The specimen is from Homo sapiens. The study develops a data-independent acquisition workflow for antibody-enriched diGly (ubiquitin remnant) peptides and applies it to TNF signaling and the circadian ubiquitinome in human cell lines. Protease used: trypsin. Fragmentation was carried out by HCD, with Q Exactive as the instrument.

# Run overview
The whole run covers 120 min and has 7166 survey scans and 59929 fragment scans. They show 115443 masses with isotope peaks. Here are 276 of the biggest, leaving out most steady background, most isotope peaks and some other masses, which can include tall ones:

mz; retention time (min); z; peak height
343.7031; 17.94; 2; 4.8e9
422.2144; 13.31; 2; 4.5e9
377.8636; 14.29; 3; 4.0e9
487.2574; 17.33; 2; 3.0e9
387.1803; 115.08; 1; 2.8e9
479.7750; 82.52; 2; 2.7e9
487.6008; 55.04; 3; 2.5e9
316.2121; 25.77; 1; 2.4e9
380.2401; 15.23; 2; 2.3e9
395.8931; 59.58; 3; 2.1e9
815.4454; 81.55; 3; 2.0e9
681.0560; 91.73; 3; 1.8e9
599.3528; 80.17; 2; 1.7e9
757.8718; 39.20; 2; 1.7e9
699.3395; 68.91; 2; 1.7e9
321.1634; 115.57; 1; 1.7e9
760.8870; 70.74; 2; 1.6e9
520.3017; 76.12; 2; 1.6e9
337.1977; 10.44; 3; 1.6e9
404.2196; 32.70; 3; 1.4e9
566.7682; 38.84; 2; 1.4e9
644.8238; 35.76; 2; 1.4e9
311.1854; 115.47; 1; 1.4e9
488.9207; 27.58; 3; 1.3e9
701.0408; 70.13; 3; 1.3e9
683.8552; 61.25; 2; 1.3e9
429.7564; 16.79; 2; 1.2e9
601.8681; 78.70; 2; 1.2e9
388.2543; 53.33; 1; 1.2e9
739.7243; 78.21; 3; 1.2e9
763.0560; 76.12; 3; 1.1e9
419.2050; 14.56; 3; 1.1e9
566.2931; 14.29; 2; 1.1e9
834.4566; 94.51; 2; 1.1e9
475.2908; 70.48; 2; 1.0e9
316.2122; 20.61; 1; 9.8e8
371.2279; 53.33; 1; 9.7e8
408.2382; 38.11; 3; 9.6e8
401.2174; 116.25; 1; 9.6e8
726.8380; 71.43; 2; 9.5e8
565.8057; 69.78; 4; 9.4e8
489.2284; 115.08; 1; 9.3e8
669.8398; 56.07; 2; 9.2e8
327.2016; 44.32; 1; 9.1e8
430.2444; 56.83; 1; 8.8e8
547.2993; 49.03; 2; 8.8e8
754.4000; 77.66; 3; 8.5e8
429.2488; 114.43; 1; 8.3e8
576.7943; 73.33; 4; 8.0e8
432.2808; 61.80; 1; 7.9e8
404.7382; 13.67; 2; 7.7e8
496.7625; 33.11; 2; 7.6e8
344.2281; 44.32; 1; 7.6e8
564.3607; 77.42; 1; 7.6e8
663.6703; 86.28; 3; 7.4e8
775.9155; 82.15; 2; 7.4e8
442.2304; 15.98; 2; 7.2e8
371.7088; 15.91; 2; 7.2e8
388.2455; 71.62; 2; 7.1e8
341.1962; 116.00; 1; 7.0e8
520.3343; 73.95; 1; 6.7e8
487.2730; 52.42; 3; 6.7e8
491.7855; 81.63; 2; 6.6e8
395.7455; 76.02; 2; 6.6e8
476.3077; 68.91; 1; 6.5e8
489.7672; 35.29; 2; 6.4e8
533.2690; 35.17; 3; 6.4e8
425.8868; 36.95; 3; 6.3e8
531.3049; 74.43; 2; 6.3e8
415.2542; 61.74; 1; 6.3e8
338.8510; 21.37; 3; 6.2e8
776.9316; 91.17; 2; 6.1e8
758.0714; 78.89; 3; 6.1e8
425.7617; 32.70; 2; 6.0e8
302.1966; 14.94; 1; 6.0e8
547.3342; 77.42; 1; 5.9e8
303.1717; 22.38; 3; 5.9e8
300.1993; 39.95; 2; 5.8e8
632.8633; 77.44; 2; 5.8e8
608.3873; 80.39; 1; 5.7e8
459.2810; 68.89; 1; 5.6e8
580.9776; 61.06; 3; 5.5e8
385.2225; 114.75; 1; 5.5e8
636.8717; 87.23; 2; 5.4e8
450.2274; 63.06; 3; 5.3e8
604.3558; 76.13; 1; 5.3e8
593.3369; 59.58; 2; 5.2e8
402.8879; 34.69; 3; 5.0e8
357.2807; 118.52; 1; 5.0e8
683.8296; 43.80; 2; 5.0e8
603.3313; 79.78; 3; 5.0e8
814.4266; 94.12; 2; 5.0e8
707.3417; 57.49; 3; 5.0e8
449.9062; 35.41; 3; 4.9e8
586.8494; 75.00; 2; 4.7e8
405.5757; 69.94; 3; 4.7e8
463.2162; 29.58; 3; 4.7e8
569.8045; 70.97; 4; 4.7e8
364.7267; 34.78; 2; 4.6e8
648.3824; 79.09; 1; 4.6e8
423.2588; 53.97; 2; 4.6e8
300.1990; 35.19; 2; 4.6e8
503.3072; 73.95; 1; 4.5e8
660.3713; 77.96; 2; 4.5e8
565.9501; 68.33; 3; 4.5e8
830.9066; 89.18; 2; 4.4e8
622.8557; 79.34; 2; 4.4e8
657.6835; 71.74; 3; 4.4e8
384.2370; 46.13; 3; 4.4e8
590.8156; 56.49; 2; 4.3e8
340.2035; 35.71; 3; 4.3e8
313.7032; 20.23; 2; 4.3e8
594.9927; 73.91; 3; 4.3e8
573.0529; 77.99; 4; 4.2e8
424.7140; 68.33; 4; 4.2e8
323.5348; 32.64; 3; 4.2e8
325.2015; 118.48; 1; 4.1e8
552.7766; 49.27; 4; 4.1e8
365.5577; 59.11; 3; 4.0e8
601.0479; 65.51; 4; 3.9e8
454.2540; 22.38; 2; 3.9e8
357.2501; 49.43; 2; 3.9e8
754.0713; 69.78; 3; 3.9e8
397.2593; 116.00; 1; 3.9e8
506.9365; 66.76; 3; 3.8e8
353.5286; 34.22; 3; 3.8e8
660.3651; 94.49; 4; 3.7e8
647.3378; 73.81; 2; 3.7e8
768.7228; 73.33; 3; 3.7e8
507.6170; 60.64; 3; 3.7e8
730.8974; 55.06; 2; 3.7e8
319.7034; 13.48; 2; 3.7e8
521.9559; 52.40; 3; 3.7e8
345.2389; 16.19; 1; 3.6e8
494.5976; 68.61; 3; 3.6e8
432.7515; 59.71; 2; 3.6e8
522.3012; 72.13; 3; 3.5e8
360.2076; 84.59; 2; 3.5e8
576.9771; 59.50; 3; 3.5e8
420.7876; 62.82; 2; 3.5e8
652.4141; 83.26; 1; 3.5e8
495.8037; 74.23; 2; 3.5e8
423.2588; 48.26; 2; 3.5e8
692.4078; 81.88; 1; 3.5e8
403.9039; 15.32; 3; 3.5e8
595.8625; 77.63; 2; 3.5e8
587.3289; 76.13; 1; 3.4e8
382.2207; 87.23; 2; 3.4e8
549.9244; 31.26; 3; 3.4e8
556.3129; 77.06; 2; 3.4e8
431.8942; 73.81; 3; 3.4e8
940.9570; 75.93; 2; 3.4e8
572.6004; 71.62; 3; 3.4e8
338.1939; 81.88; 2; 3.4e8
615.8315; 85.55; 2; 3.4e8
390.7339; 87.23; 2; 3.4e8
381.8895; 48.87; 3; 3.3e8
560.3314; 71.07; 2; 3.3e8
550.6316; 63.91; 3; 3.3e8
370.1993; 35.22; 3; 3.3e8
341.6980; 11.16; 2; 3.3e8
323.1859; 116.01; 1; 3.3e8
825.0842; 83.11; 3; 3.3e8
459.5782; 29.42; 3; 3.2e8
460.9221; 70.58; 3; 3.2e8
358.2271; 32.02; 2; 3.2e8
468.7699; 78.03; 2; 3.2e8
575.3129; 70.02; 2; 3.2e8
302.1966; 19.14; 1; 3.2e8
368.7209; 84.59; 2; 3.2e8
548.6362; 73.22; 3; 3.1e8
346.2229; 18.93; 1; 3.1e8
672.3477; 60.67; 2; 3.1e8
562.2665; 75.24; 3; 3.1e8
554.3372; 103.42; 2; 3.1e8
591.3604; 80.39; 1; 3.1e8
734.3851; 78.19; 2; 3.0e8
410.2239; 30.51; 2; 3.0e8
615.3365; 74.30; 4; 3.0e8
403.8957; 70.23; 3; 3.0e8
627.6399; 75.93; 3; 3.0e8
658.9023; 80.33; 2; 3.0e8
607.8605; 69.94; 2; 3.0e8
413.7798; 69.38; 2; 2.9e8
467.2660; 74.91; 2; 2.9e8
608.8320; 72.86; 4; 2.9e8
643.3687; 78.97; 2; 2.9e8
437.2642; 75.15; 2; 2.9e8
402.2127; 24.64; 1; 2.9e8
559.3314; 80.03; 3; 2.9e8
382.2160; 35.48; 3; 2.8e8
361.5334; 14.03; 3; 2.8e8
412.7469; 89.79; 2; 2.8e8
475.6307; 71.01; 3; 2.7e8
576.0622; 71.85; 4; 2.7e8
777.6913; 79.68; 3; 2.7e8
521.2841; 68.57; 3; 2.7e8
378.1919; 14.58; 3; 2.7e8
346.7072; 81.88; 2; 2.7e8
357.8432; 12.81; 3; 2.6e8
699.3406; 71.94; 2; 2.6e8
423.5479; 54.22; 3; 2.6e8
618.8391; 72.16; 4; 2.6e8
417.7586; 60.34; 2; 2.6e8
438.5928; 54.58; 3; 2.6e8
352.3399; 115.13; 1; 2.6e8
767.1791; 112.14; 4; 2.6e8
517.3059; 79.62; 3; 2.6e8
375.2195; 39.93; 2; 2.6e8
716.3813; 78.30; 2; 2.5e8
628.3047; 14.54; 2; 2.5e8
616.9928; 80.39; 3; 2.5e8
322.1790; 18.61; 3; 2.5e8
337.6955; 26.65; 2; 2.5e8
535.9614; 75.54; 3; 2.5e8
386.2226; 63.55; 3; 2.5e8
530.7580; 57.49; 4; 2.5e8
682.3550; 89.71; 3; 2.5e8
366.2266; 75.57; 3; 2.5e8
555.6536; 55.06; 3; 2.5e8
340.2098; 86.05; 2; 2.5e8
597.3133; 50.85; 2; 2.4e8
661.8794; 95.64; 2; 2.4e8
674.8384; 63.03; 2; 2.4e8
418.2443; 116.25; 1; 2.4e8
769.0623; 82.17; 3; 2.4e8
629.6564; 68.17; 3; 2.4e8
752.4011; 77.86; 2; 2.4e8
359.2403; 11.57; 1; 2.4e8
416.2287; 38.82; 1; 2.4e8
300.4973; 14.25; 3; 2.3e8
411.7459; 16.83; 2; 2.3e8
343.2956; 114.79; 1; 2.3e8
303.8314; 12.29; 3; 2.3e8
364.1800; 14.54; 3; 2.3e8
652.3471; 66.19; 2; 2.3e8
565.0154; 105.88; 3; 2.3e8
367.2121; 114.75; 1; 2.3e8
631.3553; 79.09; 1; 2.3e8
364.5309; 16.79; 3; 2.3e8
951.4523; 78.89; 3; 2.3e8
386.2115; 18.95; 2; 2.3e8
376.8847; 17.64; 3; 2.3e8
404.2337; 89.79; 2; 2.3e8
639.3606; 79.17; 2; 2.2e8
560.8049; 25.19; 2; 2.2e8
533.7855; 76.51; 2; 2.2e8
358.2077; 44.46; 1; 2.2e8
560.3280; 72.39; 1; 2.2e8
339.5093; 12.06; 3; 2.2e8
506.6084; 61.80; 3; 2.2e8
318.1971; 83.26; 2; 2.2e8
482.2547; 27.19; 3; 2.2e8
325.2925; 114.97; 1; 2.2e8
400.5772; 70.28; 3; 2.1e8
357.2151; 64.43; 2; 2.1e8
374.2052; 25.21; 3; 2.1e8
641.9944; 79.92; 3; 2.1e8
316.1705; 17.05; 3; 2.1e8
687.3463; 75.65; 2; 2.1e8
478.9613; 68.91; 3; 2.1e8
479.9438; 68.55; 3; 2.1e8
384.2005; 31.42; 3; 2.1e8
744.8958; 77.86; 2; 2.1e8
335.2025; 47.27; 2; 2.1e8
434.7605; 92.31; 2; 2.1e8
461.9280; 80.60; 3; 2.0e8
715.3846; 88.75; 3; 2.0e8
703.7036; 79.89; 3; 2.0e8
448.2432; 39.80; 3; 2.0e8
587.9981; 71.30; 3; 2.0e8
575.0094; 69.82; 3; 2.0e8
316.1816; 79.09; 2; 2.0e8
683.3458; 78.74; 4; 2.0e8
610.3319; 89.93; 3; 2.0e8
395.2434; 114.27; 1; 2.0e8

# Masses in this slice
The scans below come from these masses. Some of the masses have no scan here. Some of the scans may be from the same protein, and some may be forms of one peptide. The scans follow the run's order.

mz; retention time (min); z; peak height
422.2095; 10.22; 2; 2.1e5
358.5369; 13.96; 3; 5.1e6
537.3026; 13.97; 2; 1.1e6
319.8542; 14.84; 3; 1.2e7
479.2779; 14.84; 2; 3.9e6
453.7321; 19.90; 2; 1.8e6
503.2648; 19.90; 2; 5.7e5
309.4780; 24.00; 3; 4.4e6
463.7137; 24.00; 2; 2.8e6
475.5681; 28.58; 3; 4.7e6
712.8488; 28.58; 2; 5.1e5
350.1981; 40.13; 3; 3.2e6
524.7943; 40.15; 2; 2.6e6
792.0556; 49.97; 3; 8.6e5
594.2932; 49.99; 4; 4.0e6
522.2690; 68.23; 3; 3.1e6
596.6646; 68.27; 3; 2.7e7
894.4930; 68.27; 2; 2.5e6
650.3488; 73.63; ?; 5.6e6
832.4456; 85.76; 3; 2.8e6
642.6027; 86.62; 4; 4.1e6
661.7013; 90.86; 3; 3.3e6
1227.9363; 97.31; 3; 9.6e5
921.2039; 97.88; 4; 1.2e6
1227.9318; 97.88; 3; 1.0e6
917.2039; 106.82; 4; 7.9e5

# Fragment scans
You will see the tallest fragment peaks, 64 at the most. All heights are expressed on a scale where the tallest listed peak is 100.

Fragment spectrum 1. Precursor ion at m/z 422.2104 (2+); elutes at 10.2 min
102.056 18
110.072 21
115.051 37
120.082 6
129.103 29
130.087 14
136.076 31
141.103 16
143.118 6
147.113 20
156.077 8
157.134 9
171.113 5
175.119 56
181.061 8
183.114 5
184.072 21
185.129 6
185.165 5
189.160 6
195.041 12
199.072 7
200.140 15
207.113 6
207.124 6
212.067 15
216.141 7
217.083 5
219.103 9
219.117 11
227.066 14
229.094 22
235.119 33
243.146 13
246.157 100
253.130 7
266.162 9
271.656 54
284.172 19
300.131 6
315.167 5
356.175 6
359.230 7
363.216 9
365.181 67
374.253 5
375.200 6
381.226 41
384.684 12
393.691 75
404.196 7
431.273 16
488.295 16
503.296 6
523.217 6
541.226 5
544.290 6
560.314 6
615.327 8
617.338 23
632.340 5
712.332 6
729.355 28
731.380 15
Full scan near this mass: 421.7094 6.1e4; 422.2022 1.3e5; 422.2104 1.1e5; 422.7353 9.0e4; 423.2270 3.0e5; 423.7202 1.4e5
Peak assignments:
147.11	y(1)
284.17	y(2)
381.23	y(3)
544.29	y(4)
615.33	y(5)
229.09	b(2)
300.13	b(3)
129.10	y(1)-H2O
130.09	y(1)-NH3
266.16	y(2)-H2O
363.22	y(3)-H2O
212.07	b(2)-NH3
110.07	immonium H
136.08	immonium Y
Sequence: NNAYPHK
Assignment confidence: firm
Close rivals: none

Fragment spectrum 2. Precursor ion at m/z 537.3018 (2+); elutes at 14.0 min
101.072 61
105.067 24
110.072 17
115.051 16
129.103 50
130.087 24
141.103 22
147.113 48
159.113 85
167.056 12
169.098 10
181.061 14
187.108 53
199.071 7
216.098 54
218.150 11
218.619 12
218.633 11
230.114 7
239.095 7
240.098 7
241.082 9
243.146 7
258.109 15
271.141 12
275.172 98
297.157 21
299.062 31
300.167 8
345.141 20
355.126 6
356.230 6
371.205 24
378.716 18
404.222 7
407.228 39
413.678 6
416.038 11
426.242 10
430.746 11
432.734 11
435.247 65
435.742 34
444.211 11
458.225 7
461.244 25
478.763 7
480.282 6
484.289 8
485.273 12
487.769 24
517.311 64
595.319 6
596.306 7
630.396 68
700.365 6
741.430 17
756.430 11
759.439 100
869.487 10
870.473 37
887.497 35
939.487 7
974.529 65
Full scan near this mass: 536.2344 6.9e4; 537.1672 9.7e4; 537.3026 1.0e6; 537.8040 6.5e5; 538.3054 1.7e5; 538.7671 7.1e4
Peak assignments:
147.11	y(1)
218.15	y(2)
275.17	y(3)
517.31	y(4)
630.40	y(5)
759.44	y(6)
887.50	y(7)
974.53	y(8)
487.77	y(8)++
187.11	b(2)
444.21	b(4)
129.10	y(1)-H2O
130.09	y(1)-NH3
741.43	y(6)-H2O
869.49	y(7)-H2O
870.47	y(7)-NH3
435.25	y(7)-H2O++
435.74	y(7)-NH3++
478.76	y(8)-H2O++
169.10	b(2)-H2O
297.16	b(3)-H2O
159.11	a(2)
216.10	internal SQ
230.11	internal QE-CO
240.10	internal QE-H2O
258.11	internal QE
300.17	internal K[GG]G
345.14	internal SQE
356.23	internal LK[GG]
371.21	internal K[GG]GA
458.23	internal SQEL
484.29	internal LK[GG]GA
485.27	internal ELK[GG]
101.07	immonium Q
Sequence: VSQELK[GG]GAK
Assignment confidence: firm
Close rivals: none

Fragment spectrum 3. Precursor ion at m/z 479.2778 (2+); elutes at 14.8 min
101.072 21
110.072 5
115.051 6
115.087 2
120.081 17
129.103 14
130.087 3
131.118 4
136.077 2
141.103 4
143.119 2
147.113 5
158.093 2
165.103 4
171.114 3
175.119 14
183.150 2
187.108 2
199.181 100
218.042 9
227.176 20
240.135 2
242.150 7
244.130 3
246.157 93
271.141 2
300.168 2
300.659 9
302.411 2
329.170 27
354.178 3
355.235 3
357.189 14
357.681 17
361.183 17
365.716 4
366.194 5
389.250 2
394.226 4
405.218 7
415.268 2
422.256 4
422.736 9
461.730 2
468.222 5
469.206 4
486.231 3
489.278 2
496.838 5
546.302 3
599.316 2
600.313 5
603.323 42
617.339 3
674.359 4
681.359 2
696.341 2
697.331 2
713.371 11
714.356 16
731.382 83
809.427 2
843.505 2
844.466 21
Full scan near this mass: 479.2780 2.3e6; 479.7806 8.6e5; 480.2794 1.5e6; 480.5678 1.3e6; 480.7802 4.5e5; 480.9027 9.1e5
Peak assignments:
175.12	y(1)
246.16	y(2)
361.18	y(3)
603.32	y(4)
731.38	y(5)
366.19	y(5)++
844.47	y(6)
422.74	y(6)++
227.18	b(2)
355.24	b(3)
158.09	y(1)-NH3
713.37	y(5)-H2O
714.36	y(5)-NH3
357.19	y(5)-H2O++
357.68	y(5)-NH3++
199.18	a(2)
242.15	internal LQ
486.23	internal QK[GG]D
599.32	internal LQK[GG]D
101.07	immonium Q
Sequence: LLQK[GG]DAR
Assignment confidence: good
Close rivals: none

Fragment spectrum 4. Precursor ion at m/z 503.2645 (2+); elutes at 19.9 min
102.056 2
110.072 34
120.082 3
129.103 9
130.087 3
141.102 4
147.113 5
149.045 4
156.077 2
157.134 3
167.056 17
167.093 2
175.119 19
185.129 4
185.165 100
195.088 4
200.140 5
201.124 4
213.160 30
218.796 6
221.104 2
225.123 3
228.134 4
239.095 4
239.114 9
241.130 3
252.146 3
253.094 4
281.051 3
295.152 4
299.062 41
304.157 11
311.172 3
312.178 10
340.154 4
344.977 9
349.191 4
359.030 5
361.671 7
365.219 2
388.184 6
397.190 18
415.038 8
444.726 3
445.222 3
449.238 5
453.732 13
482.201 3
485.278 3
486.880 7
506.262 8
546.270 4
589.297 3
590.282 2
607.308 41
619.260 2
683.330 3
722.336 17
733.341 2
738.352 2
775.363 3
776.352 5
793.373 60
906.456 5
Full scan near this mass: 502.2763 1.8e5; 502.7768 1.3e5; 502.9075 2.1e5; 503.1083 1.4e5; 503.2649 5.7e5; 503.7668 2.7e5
Peak assignments:
175.12	y(1)
312.18	y(2)
449.24	y(3)
506.26	y(4)
607.31	y(5)
304.16	y(5)++
722.34	y(6)
361.67	y(6)++
793.37	y(7)
397.19	y(7)++
906.46	y(8)
453.73	y(8)++
213.16	b(2)
295.15	y(2)-NH3
589.30	y(5)-H2O
590.28	y(5)-NH3
775.36	y(7)-H2O
776.35	y(7)-NH3
388.18	y(7)-H2O++
444.73	y(8)-H2O++
445.22	y(8)-NH3++
185.17	a(2)
157.13	internal IA-CO
167.09	internal GH-CO
185.13	internal IA
195.09	internal GH
110.07	immonium H
Sequence: VIADTGHHR
Assignment confidence: firm
Close rivals: none

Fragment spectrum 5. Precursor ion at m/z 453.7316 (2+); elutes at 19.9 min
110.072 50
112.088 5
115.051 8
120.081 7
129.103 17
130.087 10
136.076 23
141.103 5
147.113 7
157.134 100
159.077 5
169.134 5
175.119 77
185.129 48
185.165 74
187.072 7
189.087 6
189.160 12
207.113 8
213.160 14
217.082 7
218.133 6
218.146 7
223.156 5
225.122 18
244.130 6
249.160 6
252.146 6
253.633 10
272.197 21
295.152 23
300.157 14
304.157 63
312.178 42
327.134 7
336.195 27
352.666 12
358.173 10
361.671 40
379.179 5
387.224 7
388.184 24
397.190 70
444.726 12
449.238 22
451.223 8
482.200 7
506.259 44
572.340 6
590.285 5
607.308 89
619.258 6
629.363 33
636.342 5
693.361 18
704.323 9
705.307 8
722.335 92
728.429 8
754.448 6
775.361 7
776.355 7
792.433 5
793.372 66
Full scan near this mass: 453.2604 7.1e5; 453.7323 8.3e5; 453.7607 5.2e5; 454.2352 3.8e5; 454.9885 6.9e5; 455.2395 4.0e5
Compared with scan 4, the neutral mass is about 99.07 Da lighter. The two peak together, so the shorter may have broken off the longer in the ion source. The peaks in common include scan 4's y(3), y(4), y(5), y(5)++, y(6), y(6)++, y(7) and y(7)++.
Peak assignments:
175.12	y(1)
312.18	y(2)
449.24	y(3)
506.26	y(4)
253.63	y(4)++
607.31	y(5)
304.16	y(5)++
722.34	y(6)
361.67	y(6)++
793.37	y(7)
397.19	y(7)++
185.13	b(2)
300.16	b(3)
295.15	y(2)-NH3
590.29	y(5)-NH3
704.32	y(6)-H2O
705.31	y(6)-NH3
352.67	y(6)-H2O++
775.36	y(7)-H2O
388.18	y(7)-H2O++
157.13	a(2)
444.73	p-H2O++
159.08	internal TG
187.07	internal AD
189.09	internal DT-CO
217.08	internal DT
110.07	immonium H
112.09	immonium R-NH3
Sequence: IADTGHHR
Assignment confidence: firm
Close rivals: none

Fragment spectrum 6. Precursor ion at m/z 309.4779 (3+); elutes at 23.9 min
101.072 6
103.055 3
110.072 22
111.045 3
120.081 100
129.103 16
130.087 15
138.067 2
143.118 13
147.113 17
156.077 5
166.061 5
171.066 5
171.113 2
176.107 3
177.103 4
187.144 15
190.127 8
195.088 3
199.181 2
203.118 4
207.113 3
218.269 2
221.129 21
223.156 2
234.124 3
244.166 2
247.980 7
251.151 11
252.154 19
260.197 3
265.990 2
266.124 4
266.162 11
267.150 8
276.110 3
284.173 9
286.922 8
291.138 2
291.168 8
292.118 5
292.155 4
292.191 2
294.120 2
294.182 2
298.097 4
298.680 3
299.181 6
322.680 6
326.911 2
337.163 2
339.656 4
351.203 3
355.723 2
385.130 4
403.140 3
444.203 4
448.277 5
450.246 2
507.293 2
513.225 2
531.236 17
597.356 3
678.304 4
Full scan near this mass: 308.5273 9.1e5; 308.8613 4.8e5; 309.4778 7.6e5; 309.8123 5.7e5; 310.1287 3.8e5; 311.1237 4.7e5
Peak assignments:
147.11	y(1)
284.17	y(2)
444.20	y(3)
531.24	y(4)
266.12	y(4)++
678.30	y(5)
339.66	y(5)++
129.10	y(1)-H2O
130.09	y(1)-NH3
266.16	y(2)-H2O
513.23	y(4)-H2O
221.13	a(2)
298.10	internal C[Carbamidomethyl]H
385.13	internal SC[Carbamidomethyl]H
110.07	immonium H
120.08	immonium F
Sequence: TFFSC[Carbamidomethyl]HK
Assignment confidence: firm
Close rivals: none

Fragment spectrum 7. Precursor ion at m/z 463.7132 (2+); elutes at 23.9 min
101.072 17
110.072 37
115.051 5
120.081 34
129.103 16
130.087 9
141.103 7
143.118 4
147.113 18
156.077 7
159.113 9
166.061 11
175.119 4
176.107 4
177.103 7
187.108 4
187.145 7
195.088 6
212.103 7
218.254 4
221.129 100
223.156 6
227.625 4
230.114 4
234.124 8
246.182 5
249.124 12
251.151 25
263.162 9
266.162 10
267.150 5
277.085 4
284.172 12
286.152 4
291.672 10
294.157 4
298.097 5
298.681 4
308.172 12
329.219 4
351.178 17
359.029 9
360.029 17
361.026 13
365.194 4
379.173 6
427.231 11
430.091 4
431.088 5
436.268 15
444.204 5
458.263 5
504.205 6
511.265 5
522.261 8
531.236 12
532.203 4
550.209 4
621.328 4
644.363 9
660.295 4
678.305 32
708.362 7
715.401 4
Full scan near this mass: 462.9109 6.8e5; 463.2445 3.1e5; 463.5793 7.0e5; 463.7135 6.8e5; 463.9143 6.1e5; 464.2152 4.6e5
Same neutral mass as scan 6, in a different charge state and at about the same time. Recurring here: scan 6's y(1), y(2), y(3), y(4) and y(5).
Peak assignments:
147.11	y(1)
284.17	y(2)
444.20	y(3)
531.24	y(4)
678.31	y(5)
249.12	b(2)
129.10	y(1)-H2O
130.09	y(1)-NH3
266.16	y(2)-H2O
660.30	y(5)-H2O
221.13	a(2)
298.10	internal C[Carbamidomethyl]H
532.20	internal FSC[Carbamidomethyl]H
110.07	immonium H
120.08	immonium F
Sequence: TFFSC[Carbamidomethyl]HK
Assignment confidence: firm
Close rivals: none

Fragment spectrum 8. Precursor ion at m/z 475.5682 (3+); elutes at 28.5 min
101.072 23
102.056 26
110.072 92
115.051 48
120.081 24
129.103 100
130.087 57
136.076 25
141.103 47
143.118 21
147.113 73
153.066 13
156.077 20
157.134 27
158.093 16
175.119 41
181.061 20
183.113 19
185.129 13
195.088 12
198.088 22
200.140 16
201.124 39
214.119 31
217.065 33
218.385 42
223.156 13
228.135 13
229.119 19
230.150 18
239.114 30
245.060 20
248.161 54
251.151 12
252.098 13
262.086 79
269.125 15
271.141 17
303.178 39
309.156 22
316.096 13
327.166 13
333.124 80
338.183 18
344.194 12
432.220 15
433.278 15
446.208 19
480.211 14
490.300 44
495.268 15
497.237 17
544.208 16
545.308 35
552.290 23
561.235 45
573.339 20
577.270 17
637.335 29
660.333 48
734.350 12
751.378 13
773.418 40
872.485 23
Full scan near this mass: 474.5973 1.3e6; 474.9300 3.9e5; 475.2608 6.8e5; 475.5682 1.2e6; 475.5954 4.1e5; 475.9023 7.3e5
Peak assignments:
147.11	y(1)
248.16	y(2)
490.30	y(3)
637.34	y(4)
751.38	y(5)
262.09	b(2)
333.12	b(3)
446.21	b(4)
561.24	b(5)
129.10	y(1)-H2O
130.09	y(1)-NH3
230.15	y(2)-H2O
573.34	y(4)-CH4SO
734.35	y(5)-NH3
198.09	b(2)-CH4SO
245.06	b(2)-NH3
269.13	b(3)-CH4SO
316.10	b(3)-NH3
497.24	b(5)-CH4SO
544.21	b(5)-NH3
Sequence: M[Oxidation]NALDLNM[Oxidation]K[GG]TK
Assignment confidence: firm
Close rivals: none

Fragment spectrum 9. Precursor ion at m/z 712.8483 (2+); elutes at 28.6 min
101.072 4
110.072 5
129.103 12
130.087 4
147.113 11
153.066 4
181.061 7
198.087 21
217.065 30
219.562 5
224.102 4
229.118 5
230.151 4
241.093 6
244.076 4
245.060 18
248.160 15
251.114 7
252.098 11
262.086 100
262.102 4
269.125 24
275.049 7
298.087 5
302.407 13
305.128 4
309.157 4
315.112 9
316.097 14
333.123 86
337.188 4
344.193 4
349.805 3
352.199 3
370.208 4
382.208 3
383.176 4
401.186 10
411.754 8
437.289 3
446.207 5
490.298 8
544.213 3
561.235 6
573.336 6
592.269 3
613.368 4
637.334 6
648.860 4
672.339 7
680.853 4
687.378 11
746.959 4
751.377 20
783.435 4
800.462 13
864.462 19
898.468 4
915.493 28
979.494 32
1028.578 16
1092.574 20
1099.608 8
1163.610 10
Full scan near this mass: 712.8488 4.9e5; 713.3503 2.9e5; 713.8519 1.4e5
Same neutral mass as scan 8, at another charge and at about the same time. Recurring here: that scan's b(3), b(4), b(5), y(1), y(2), y(3), y(4) and y(5).
Peak assignments:
147.11	y(1)
248.16	y(2)
490.30	y(3)
637.33	y(4)
751.38	y(5)
864.46	y(6)
979.49	y(7)
1092.57	y(8)
1163.61	y(9)
262.09	b(2)
333.12	b(3)
446.21	b(4)
561.24	b(5)
129.10	y(1)-H2O
130.09	y(1)-NH3
230.15	y(2)-H2O
573.34	y(4)-CH4SO
687.38	y(5)-CH4SO
800.46	y(6)-CH4SO
915.49	y(7)-CH4SO
1028.58	y(8)-CH4SO
1099.61	y(9)-CH4SO
198.09	b(2)-CH4SO
244.08	b(2)-H2O
245.06	b(2)-NH3
269.13	b(3)-CH4SO
315.11	b(3)-H2O
316.10	b(3)-NH3
382.21	b(4)-CH4SO
544.21	b(5)-NH3
305.13	a(3)
680.85	p-CH4SO++
229.12	internal LD
344.19	internal K[GG]T
Sequence: M[Oxidation]NALDLNM[Oxidation]K[GG]TK
Assignment confidence: firm
Close rivals: none

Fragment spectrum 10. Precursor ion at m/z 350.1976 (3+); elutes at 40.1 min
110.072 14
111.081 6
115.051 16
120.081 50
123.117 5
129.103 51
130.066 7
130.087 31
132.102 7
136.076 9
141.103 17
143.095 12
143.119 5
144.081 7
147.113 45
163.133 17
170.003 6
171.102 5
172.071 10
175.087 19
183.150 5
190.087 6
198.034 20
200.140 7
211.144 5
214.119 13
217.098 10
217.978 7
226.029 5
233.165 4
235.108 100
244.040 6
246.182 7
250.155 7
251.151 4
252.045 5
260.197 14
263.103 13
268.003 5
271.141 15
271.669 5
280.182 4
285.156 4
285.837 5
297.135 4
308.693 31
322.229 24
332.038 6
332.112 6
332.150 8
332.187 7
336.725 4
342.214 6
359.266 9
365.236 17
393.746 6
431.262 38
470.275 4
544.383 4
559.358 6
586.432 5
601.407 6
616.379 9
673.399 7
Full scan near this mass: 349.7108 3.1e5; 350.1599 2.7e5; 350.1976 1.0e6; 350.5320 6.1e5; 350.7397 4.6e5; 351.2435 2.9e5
Peak assignments:
147.11	y(1)
260.20	y(2)
431.26	y(4)
673.40	y(5)
393.75	y(6)++
263.10	b(2)
129.10	y(1)-H2O
130.09	y(1)-NH3
235.11	a(2)
285.16	internal GNI
120.08	immonium F
Sequence: DFLK[GG]GNIK
Assignment confidence: firm
Close rivals: none

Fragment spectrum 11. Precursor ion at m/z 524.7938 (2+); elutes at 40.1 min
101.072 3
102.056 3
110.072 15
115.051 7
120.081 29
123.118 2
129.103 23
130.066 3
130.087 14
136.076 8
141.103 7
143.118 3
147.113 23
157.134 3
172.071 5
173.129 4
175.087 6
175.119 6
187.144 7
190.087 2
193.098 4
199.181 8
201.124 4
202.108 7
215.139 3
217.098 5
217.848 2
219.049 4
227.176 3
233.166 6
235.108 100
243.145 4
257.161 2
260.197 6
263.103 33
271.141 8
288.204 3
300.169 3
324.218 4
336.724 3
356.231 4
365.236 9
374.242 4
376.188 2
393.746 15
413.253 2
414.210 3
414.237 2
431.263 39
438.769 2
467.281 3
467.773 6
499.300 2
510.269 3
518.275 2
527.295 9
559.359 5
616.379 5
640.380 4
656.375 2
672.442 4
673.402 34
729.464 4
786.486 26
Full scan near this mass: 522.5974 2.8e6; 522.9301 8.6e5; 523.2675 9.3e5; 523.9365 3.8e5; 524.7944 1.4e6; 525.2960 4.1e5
Same neutral mass as scan 10, in a different charge state and at about the same time. Shared peaks include that scan's b(2), y(1), y(2), y(4), y(5) and y(6)++.
Peak assignments:
147.11	y(1)
260.20	y(2)
374.24	y(3)
431.26	y(4)
673.40	y(5)
786.49	y(6)
393.75	y(6)++
467.28	y(7)++
263.10	b(2)
376.19	b(3)
129.10	y(1)-H2O
130.09	y(1)-NH3
356.23	y(3)-H2O
413.25	y(4)-H2O
414.24	y(4)-NH3
656.38	y(5)-NH3
235.11	a(2)
172.07	internal GN
300.17	internal K[GG]G
414.21	internal K[GG]GN
527.30	internal LK[GG]GN
120.08	immonium F
Sequence: DFLK[GG]GNIK
Assignment confidence: firm
Close rivals: none

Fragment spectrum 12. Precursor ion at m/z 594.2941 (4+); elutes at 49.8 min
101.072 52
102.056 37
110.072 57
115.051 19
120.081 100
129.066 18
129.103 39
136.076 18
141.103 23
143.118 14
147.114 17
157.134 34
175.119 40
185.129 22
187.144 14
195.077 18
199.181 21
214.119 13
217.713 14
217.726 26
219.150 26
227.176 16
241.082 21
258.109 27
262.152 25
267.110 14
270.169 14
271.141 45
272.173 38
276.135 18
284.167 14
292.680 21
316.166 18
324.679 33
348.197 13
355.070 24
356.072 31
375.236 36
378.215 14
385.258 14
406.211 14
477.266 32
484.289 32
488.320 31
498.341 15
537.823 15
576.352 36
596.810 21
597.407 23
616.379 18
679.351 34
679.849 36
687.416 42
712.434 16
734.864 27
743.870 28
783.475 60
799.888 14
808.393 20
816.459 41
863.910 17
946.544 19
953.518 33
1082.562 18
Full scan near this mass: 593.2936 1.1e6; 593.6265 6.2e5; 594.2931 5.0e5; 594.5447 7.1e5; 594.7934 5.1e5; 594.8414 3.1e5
Peak assignments:
175.12	y(1)
262.15	y(2)
375.24	y(3)
488.32	y(4)
616.38	y(5)
687.42	y(6)
816.46	y(7)
953.52	y(8)
477.27	y(8)++
1082.56	y(9)
679.35	y(11)++
743.87	y(12)++
808.39	y(13)++
484.29	b(3)
316.17	b(4)++
596.81	y(10)-H2O++
734.86	y(12)-H2O++
863.91	y(14)-NH3++
199.18	internal LL-CO
227.18	internal LL
258.11	internal QE
267.11	internal EH
276.14	internal FQ
101.07	immonium Q
102.06	immonium E
110.07	immonium H
120.08	immonium F
679.85	y(11)++ 13C
Sequence: LK[GG]QM[Oxidation]QEEFQEHEAQLLSR
Assignment confidence: firm
Close rivals: none

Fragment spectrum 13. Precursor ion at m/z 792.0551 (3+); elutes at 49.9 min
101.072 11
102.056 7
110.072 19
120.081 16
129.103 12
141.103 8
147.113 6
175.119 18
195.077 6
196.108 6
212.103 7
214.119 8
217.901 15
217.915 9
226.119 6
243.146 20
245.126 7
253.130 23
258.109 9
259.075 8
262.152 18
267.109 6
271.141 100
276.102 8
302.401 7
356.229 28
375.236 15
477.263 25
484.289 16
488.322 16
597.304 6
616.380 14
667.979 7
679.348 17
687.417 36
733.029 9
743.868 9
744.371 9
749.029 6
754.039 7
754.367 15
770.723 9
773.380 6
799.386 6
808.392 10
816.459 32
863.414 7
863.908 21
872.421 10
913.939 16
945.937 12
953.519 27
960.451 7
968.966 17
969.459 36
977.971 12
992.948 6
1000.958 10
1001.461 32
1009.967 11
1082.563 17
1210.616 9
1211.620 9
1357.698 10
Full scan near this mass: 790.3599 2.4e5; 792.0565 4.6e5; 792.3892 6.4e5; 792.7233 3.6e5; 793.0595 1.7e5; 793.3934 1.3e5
Same neutral mass as scan 12, in a different charge state and at about the same time. Recurring here: that scan's y(6), y(7), y(8), y(8)++, y(9), y(11)++, y(12)++ and y(13)++.
Peak assignments:
175.12	y(1)
262.15	y(2)
375.24	y(3)
488.32	y(4)
616.38	y(5)
687.42	y(6)
816.46	y(7)
953.52	y(8)
477.26	y(8)++
1082.56	y(9)
1210.62	y(10)
1357.70	y(11)
679.35	y(11)++
743.87	y(12)++
808.39	y(13)++
872.42	y(14)++
945.94	y(15)++
1009.97	y(16)++
356.23	b(2)
484.29	b(3)
245.13	y(2)-NH3
597.30	y(10)-NH3++
799.39	y(13)-H2O++
863.41	y(14)-H2O++
863.91	y(14)-NH3++
913.94	y(15)-CH4SO++
977.97	y(16)-CH4SO++
1000.96	y(16)-H2O++
1001.46	y(16)-NH3++
770.72	p-CH4SO+++
258.11	internal QE
267.11	internal EH
276.10	internal QM[Oxidation]
101.07	immonium Q
102.06	immonium E
110.07	immonium H
120.08	immonium F
744.37	y(12)++ 13C
1211.62	y(10) 13C
Sequence: LK[GG]QM[Oxidation]QEEFQEHEAQLLSR
Assignment confidence: firm
Close rivals: none

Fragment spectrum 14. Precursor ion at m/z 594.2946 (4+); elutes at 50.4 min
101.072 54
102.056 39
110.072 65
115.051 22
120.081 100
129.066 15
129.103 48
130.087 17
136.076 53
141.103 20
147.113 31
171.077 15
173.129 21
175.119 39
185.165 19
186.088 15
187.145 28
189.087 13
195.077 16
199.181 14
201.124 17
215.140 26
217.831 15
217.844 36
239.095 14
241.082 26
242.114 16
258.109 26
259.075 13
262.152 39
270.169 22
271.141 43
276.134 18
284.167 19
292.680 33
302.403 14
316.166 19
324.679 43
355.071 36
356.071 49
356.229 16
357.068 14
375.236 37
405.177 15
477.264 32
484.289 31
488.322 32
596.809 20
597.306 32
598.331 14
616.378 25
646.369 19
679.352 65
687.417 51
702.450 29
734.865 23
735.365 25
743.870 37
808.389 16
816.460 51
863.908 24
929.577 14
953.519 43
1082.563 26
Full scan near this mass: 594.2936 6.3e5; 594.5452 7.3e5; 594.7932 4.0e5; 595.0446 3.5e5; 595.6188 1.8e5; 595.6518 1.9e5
The same precursor as scan 12. The peaks in common include scan 12's y(6), y(7), y(8), y(8)++, y(9), y(11)++, y(12)++ and y(13)++.
Peak assignments:
175.12	y(1)
262.15	y(2)
375.24	y(3)
488.32	y(4)
616.38	y(5)
687.42	y(6)
816.46	y(7)
953.52	y(8)
477.26	y(8)++
1082.56	y(9)
679.35	y(11)++
743.87	y(12)++
808.39	y(13)++
356.23	b(2)
484.29	b(3)
316.17	b(4)++
596.81	y(10)-H2O++
597.31	y(10)-NH3++
734.87	y(12)-H2O++
863.91	y(14)-NH3++
173.13	internal LS-CO
201.12	internal LS
258.11	internal QE
276.13	internal FQ
405.18	internal EFQ
101.07	immonium Q
102.06	immonium E
110.07	immonium H
120.08	immonium F
735.37	y(12)-H2O++ 13C
Sequence: LK[GG]QM[Oxidation]QEEFQEHEAQLLSR
Assignment confidence: firm
Close rivals: none

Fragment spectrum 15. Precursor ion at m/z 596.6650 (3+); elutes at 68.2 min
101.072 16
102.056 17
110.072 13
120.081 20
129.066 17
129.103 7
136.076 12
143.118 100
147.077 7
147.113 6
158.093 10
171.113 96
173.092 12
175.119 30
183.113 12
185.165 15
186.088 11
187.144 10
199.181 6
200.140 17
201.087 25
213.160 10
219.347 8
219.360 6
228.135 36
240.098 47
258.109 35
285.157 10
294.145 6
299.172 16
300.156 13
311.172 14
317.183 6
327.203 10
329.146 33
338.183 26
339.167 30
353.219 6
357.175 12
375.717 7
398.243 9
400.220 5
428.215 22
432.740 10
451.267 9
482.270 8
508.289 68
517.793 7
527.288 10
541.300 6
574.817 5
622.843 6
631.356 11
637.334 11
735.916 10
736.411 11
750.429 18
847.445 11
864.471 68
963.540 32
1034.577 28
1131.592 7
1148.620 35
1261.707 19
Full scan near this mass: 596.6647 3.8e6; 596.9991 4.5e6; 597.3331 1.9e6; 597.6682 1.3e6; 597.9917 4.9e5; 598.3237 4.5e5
Peak assignments:
175.12	y(1)
338.18	y(2)
451.27	y(3)
508.29	y(4)
750.43	y(5)
375.72	y(5)++
864.47	y(6)
432.74	y(6)++
963.54	y(7)
482.27	y(7)++
1034.58	y(8)
517.79	y(8)++
1148.62	y(9)
574.82	y(9)++
1261.71	y(10)
631.36	y(10)++
171.11	b(2)
300.16	b(3)
428.22	b(4)
527.29	b(5)
158.09	y(1)-NH3
847.45	y(6)-NH3
1131.59	y(9)-NH3
622.84	y(10)-NH3++
143.12	a(2)
400.22	a(4)
173.09	internal AE-CO
185.17	internal VL-CO
186.09	internal NA
200.14	internal QV-CO
201.09	internal AE
213.16	internal VL
228.14	internal QV
240.10	internal EQ-H2O
258.11	internal EQ
285.16	internal NAV
299.17	internal LNA
327.20	internal VLN
329.15	internal AEQ
339.17	internal EQV-H2O
357.18	internal EQV
398.24	internal VLNA
101.07	immonium Q
102.06	immonium E
136.08	immonium Y
Sequence: VAEQVLNAVNK[GG]GLYR
Assignment confidence: firm
Close rivals: none

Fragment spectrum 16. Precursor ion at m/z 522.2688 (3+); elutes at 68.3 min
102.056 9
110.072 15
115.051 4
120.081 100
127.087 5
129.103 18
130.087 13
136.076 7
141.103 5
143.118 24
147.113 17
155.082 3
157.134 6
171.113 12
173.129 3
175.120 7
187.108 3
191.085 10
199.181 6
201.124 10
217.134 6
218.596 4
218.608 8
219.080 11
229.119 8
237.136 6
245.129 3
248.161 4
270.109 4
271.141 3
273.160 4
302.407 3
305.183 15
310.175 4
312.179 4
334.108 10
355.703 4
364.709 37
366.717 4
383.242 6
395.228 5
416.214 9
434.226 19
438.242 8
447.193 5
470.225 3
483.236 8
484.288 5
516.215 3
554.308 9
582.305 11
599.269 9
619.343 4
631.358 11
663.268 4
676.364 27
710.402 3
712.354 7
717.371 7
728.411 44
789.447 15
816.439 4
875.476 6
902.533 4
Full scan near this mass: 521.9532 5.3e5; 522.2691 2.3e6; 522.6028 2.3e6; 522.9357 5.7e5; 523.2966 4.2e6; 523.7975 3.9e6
Peak assignments:
147.11	y(1)
248.16	y(2)
305.18	y(3)
434.23	y(4)
676.36	y(5)
789.45	y(6)
395.23	y(6)++
902.53	y(7)
219.08	b(2)
334.11	b(3)
447.19	b(4)
663.27	b(6)
129.10	y(1)-H2O
130.09	y(1)-NH3
416.21	y(4)-H2O
155.08	b(2)-CH4SO
270.11	b(3)-CH4SO
470.23	b(5)-CH4SO
516.22	b(5)-H2O
599.27	b(6)-CH4SO
712.35	b(7)-CH4SO
191.09	a(2)
102.06	immonium E
Sequence: M[Oxidation]ADLSELLK[GG]EGTK
Assignment confidence: firm
Close rivals: none

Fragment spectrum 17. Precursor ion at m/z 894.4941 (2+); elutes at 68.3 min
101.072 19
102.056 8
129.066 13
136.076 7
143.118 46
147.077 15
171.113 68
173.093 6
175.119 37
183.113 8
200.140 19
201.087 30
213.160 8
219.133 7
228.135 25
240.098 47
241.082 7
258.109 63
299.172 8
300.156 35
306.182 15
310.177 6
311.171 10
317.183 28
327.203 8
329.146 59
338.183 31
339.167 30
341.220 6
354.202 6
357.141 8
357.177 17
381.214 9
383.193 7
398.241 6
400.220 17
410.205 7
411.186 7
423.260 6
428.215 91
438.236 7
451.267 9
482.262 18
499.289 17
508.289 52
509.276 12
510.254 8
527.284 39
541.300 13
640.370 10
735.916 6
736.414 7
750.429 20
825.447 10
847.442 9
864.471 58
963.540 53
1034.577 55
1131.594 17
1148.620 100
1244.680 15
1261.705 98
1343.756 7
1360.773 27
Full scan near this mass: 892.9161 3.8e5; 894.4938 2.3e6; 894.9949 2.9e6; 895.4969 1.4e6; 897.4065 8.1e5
Same neutral mass as scan 15, in a different charge state and at about the same time. The peaks in common include scan 15's y(3), y(4), y(5), y(6), y(7), y(8), y(9) and y(10).
Peak assignments:
175.12	y(1)
338.18	y(2)
451.27	y(3)
508.29	y(4)
750.43	y(5)
864.47	y(6)
963.54	y(7)
1034.58	y(8)
1148.62	y(9)
1261.71	y(10)
1360.77	y(11)
171.11	b(2)
300.16	b(3)
428.22	b(4)
527.28	b(5)
640.37	b(6)
825.45	b(8)
847.44	y(6)-NH3
1131.59	y(9)-NH3
1244.68	y(10)-NH3
1343.76	y(11)-NH3
410.21	b(4)-H2O
411.19	b(4)-NH3
509.28	b(5)-H2O
510.25	b(5)-NH3
143.12	a(2)
400.22	a(4)
499.29	a(5)
173.09	internal AE-CO
200.14	internal QV-CO
201.09	internal AE
213.16	internal VL
228.14	internal QV
240.10	internal EQ-H2O
258.11	internal EQ
299.17	internal LNA
327.20	internal VLN
329.15	internal AEQ
339.17	internal EQV-H2O
341.22	internal QVL
357.18	internal EQV
398.24	internal VLNA
101.07	immonium Q
102.06	immonium E
136.08	immonium Y
Sequence: VAEQVLNAVNK[GG]GLYR
Assignment confidence: firm
Close rivals: none

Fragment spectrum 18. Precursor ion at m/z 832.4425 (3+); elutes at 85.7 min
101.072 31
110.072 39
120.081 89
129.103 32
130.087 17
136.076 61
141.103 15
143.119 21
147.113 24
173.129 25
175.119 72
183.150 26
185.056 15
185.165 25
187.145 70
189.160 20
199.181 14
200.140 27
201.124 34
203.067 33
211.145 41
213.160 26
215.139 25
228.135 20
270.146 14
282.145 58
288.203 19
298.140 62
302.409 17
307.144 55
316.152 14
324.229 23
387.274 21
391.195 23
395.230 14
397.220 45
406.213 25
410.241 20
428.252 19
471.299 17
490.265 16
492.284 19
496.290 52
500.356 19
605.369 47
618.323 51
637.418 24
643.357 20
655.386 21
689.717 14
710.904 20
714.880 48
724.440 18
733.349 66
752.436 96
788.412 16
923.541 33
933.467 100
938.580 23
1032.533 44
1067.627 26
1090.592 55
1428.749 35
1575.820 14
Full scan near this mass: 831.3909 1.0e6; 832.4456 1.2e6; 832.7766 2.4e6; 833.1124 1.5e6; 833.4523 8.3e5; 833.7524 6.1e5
Peak assignments:
175.12	y(1)
391.20	y(3)
490.27	y(4)
618.32	y(5)
733.35	y(6)
933.47	y(8)
1032.53	y(9)
1428.75	y(12)
714.88	y(12)++
1575.82	y(13)
788.41	y(13)++
1090.59	y(19)++
203.07	b(2)
316.15	b(3)
185.06	b(2)-H2O
298.14	b(3)-H2O
282.15	internal PPS
324.23	internal PLL
395.23	internal SLPP
397.22	internal PGK[GG]
471.30	internal PLLF
492.28	internal PPSPL
496.29	internal PGK[GG]V
605.37	internal PPSPLL
655.39	internal PSPLLF
101.07	immonium Q
120.08	immonium F
Sequence: DSLPPSPLLFPGK[GG]VTVDQVTDR
Assignment confidence: firm
Close rivals: none

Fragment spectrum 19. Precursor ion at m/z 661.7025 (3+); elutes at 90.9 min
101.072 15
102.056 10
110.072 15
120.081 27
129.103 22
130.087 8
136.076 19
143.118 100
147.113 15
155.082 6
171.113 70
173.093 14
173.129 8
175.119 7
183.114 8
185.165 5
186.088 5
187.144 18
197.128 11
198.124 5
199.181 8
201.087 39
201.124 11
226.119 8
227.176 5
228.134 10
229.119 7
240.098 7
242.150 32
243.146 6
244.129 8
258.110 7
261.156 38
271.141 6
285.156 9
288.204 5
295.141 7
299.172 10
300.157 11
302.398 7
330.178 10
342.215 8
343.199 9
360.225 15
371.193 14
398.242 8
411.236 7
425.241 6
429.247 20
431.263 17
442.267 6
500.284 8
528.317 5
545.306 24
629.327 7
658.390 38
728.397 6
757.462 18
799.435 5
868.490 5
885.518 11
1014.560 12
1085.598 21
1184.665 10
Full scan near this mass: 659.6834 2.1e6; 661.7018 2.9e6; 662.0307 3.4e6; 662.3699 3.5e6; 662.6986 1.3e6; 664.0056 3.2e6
Peak assignments:
147.11	y(1)
261.16	y(2)
360.23	y(3)
431.26	y(4)
545.31	y(5)
658.39	y(6)
757.46	y(7)
885.52	y(8)
1014.56	y(9)
1085.60	y(10)
1184.67	y(11)
171.11	b(2)
242.15	b(3)
371.19	b(4)
799.44	b(7)
129.10	y(1)-H2O
130.09	y(1)-NH3
243.15	y(2)-H2O
244.13	y(2)-NH3
342.22	y(3)-H2O
343.20	y(3)-NH3
868.49	y(8)-NH3
143.12	a(2)
173.09	internal AE-CO
186.09	internal NA
201.09	internal AE
201.12	internal EV-CO
228.13	internal QV
229.12	internal EV
240.10	internal EQ-H2O
258.11	internal EQ
285.16	internal NAV
299.17	internal LNA
300.16	internal AEV
330.18	internal SK[GG]
398.24	internal VLNA
411.24	internal VSK[GG]-H2O
429.25	internal VSK[GG]
500.28	internal SK[GG]VA
528.32	internal VSK[GG]V
101.07	immonium Q
102.06	immonium E
Sequence: GLAEVSK[GG]VAEQVLNAVNK
Assignment confidence: firm
Close rivals: none

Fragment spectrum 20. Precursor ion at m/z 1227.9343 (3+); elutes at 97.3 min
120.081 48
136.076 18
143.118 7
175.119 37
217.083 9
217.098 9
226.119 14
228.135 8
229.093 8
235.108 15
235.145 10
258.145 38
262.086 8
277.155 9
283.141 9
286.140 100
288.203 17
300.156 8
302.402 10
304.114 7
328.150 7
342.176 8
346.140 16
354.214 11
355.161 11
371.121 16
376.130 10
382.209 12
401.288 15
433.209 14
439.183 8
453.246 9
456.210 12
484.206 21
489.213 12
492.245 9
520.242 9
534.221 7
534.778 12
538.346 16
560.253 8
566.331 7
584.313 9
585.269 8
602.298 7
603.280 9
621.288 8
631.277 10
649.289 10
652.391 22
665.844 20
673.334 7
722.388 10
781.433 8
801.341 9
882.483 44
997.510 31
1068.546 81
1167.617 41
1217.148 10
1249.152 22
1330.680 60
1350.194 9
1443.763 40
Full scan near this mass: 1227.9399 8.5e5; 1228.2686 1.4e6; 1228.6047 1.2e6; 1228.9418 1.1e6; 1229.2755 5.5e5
Peak assignments:
175.12	y(1)
288.20	y(2)
401.29	y(3)
538.35	y(4)
652.39	y(5)
781.43	y(6)
882.48	y(7)
997.51	y(8)
1068.55	y(9)
534.78	y(9)++
1167.62	y(10)
584.31	y(10)++
1330.68	y(11)
665.84	y(11)++
1443.76	y(12)
722.39	y(12)++
1249.15	y(22)++
286.14	b(3)
433.21	b(4)
520.24	b(5)
649.29	b(6)
1217.15	y(22)-CH4SO++
631.28	b(6)-H2O
258.15	a(3)
492.25	a(5)
621.29	a(6)
217.08	internal SE
217.10	internal FS-H2O
226.12	internal PQ
228.14	internal NI
229.09	internal NN
235.11	internal FS
262.09	internal M[Oxidation]N
277.16	internal IY
283.14	internal PQG
304.11	internal SES
342.18	internal NNI
376.13	internal M[Oxidation]NN
382.21	internal PQGV
453.25	internal PQGVA
489.21	internal IM[Oxidation]NN
566.33	internal PQGVAI
120.08	immonium F
136.08	immonium Y
Sequence: DGIFSESTFNSPQGVAIM[Oxidation]NNIIYVADTENHLIR
Assignment confidence: firm
Close rivals: none

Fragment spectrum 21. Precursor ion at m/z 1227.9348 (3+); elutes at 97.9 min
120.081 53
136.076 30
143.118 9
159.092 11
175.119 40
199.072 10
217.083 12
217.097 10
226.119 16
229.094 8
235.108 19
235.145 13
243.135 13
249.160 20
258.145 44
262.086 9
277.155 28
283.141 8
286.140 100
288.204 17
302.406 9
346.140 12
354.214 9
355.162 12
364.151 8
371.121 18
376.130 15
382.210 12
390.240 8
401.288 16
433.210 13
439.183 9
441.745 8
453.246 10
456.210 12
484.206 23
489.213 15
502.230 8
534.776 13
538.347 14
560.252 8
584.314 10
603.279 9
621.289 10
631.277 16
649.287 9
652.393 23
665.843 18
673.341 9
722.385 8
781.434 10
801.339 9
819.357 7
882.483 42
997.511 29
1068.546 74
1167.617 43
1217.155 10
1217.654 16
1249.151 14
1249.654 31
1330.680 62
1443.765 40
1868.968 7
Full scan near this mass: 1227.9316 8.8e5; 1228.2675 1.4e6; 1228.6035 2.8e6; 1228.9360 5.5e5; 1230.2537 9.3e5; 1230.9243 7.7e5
The same precursor as scan 20. Recurring here: scan 20's y(9)++, y(10), y(10)++, y(11), y(11)++, y(12), y(12)++ and y(22)++.
Peak assignments:
175.12	y(1)
288.20	y(2)
401.29	y(3)
538.35	y(4)
652.39	y(5)
781.43	y(6)
882.48	y(7)
441.75	y(7)++
997.51	y(8)
1068.55	y(9)
534.78	y(9)++
1167.62	y(10)
584.31	y(10)++
1330.68	y(11)
665.84	y(11)++
1443.77	y(12)
722.39	y(12)++
1249.15	y(22)++
286.14	b(3)
433.21	b(4)
649.29	b(6)
1217.16	y(22)-CH4SO++
502.23	b(5)-H2O
631.28	b(6)-H2O
819.36	b(8)-H2O
258.15	a(3)
621.29	a(6)
199.07	internal SE-H2O
217.08	internal SE
217.10	internal FS-H2O
226.12	internal PQ
229.09	internal NN
235.11	internal FS
249.16	internal IY-CO
262.09	internal M[Oxidation]N
277.16	internal IY
283.14	internal PQG
346.14	internal FSE-H2O
364.15	internal FSE
376.13	internal M[Oxidation]NN
382.21	internal PQGV
390.24	internal IIY
453.25	internal PQGVA
489.21	internal IM[Oxidation]NN
120.08	immonium F
136.08	immonium Y
1217.65	y(22)-CH4SO++ 13C
1249.65	y(22)++ 13C
Sequence: DGIFSESTFNSPQGVAIM[Oxidation]NNIIYVADTENHLIR
Assignment confidence: firm
Close rivals: none

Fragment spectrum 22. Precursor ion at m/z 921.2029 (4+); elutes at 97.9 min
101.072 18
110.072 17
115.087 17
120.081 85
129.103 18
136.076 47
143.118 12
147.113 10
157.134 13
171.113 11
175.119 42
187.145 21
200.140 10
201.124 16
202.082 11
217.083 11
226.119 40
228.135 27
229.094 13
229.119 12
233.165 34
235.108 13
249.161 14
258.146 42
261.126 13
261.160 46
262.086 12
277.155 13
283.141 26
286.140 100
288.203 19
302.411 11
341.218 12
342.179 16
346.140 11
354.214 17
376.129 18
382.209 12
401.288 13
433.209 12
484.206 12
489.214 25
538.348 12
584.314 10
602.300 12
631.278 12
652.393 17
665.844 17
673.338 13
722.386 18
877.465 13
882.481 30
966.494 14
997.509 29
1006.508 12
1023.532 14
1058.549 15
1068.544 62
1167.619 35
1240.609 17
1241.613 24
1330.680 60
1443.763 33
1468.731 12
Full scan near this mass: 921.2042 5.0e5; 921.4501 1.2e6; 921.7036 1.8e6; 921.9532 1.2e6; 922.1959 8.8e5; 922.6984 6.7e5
The same neutral mass as scan 21, at another charge and at about the same time. Shared peaks include scan 21's y(8), y(9), y(10), y(10)++, y(11), y(11)++, y(12) and y(12)++.
Peak assignments:
175.12	y(1)
288.20	y(2)
401.29	y(3)
538.35	y(4)
652.39	y(5)
882.48	y(7)
997.51	y(8)
1068.54	y(9)
1167.62	y(10)
584.31	y(10)++
1330.68	y(11)
665.84	y(11)++
1443.76	y(12)
722.39	y(12)++
966.49	y(16)++
1058.55	y(18)++
286.14	b(3)
433.21	b(4)
631.28	b(6)-H2O
258.15	a(3)
143.12	internal GI-CO
171.11	internal GI
200.14	internal NI-CO
202.08	internal NS
217.08	internal SE
226.12	internal PQ
228.14	internal NI
229.09	internal NN
233.17	internal IF-CO
235.11	internal FS
249.16	internal IY-CO
261.13	internal IM[Oxidation]
261.16	internal IF
262.09	internal M[Oxidation]N
277.16	internal IY
283.14	internal PQG
341.22	internal NII
342.18	internal NNI
376.13	internal M[Oxidation]NN
382.21	internal PQGV
489.21	internal IM[Oxidation]NN
101.07	immonium Q
110.07	immonium H
120.08	immonium F
136.08	immonium Y
Sequence: DGIFSESTFNSPQGVAIM[Oxidation]NNIIYVADTENHLIR
Assignment confidence: good
Close rivals: none

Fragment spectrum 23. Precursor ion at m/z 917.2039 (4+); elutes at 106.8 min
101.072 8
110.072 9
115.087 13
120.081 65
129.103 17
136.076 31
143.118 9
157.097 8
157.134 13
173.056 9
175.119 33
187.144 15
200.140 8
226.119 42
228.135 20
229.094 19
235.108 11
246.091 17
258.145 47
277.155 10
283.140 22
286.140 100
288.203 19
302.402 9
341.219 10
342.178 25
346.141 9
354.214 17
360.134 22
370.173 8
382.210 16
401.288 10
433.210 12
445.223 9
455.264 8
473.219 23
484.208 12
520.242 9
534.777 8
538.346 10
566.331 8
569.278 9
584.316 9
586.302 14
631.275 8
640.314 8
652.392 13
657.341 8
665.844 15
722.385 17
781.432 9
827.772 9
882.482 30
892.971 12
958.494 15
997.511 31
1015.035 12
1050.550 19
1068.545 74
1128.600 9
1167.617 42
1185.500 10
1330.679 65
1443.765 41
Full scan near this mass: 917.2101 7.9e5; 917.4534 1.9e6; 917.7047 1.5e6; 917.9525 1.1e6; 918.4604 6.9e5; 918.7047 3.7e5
Relative to scan 20, this peptide measures about 15.99 Da lighter. The peaks in common include that scan's y(9), y(9)++, y(10), y(10)++, y(11), y(11)++, y(12) and y(12)++.
Peak assignments:
175.12	y(1)
288.20	y(2)
401.29	y(3)
538.35	y(4)
652.39	y(5)
781.43	y(6)
882.48	y(7)
997.51	y(8)
1068.55	y(9)
534.78	y(9)++
1167.62	y(10)
584.32	y(10)++
1330.68	y(11)
665.84	y(11)++
1443.77	y(12)
722.39	y(12)++
892.97	y(15)++
958.49	y(16)++
1015.04	y(17)++
1050.55	y(18)++
1128.60	y(20)++
827.77	y(22)+++
173.06	b(2)
286.14	b(3)
433.21	b(4)
520.24	b(5)
1185.50	b(11)
631.28	b(6)-H2O
258.15	a(3)
129.10	internal GV-CO
157.10	internal GV
200.14	internal NI-CO
226.12	internal PQ
228.14	internal NI
229.09	internal NN
235.11	internal FS
246.09	internal MN
277.16	internal IY
283.14	internal PQG
341.22	internal NII
342.18	internal NNI
360.13	internal MNN
370.17	internal SPQG
382.21	internal PQGV
455.26	internal NNII
473.22	internal IMNN
566.33	internal PQGVAI
101.07	immonium Q
110.07	immonium H
120.08	immonium F
136.08	immonium Y
Sequence: DGIFSESTFNSPQGVAIMNNIIYVADTENHLIR
Assignment confidence: firm
Close rivals: none

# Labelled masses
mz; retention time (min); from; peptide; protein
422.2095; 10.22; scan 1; NNAYPHK; NHLRC2
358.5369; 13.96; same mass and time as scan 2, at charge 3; VSQELK[GG]GAK; MUL1
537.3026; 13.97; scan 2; VSQELK[GG]GAK; MUL1
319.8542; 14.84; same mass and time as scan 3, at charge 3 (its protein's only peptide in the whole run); LLQK[GG]DAR; POLDIP3 (rests on one peptide)
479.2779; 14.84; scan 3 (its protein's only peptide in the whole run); LLQK[GG]DAR; POLDIP3 (rests on one peptide)
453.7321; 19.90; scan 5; IADTGHHR; NHLRC2
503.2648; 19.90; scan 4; VIADTGHHR; NHLRC2
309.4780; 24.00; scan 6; TFFSC[Carbamidomethyl]HK; SCPEP1
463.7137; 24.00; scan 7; TFFSC[Carbamidomethyl]HK; SCPEP1
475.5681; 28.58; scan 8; M[Oxidation]NALDLNM[Oxidation]K[GG]TK; HMOX2
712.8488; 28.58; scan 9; M[Oxidation]NALDLNM[Oxidation]K[GG]TK; HMOX2
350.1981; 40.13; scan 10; DFLK[GG]GNIK; HMOX2
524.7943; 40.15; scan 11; DFLK[GG]GNIK; HMOX2
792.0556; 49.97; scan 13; LK[GG]QM[Oxidation]QEEFQEHEAQLLSR; MUL1
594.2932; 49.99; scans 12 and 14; LK[GG]QM[Oxidation]QEEFQEHEAQLLSR; MUL1
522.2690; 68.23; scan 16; M[Oxidation]ADLSELLK[GG]EGTK; HMOX2
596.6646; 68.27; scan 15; VAEQVLNAVNK[GG]GLYR; SCPEP1
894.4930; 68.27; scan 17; VAEQVLNAVNK[GG]GLYR; SCPEP1
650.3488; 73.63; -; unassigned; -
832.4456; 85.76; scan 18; DSLPPSPLLFPGK[GG]VTVDQVTDR; NHLRC2
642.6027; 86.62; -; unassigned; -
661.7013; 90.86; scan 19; GLAEVSK[GG]VAEQVLNAVNK; SCPEP1
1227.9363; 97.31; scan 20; DGIFSESTFNSPQGVAIM[Oxidation]NNIIYVADTENHLIR; NHLRC2
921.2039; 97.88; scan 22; DGIFSESTFNSPQGVAIM[Oxidation]NNIIYVADTENHLIR; NHLRC2
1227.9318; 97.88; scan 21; DGIFSESTFNSPQGVAIM[Oxidation]NNIIYVADTENHLIR; NHLRC2
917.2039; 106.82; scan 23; DGIFSESTFNSPQGVAIMNNIIYVADTENHLIR; NHLRC2

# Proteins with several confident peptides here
- Scans 1, 4, 5, 18, 20, 21, 22 and 23: 5 peptides of NHL repeat-containing protein 2 (NHLRC2, Q8NBF2). These scans cover residues 216-237, 239-247, 270-302 and 400-406 of its 726 residues.
- Scans 2, 12, 13 and 14: 2 peptides of Mitochondrial ubiquitin ligase activator of NFKB 1 (MUL1, Q969V5). These scans cover residues 35-43 and 272-289 of its 352 residues.
- Scans 6, 7, 15, 17 and 19: 3 peptides of Retinoid-inducible serine carboxypeptidase (SCPEP1, Q9HB40). These scans cover residues 148-154 and 226-247 of its 452 residues.
- Scans 8, 9, 10, 11 and 16: 3 peptides of Heme oxygenase 2 (HMOX2, P30519). These scans cover residues 30-42, 56-63 and 206-216 of its 316 residues.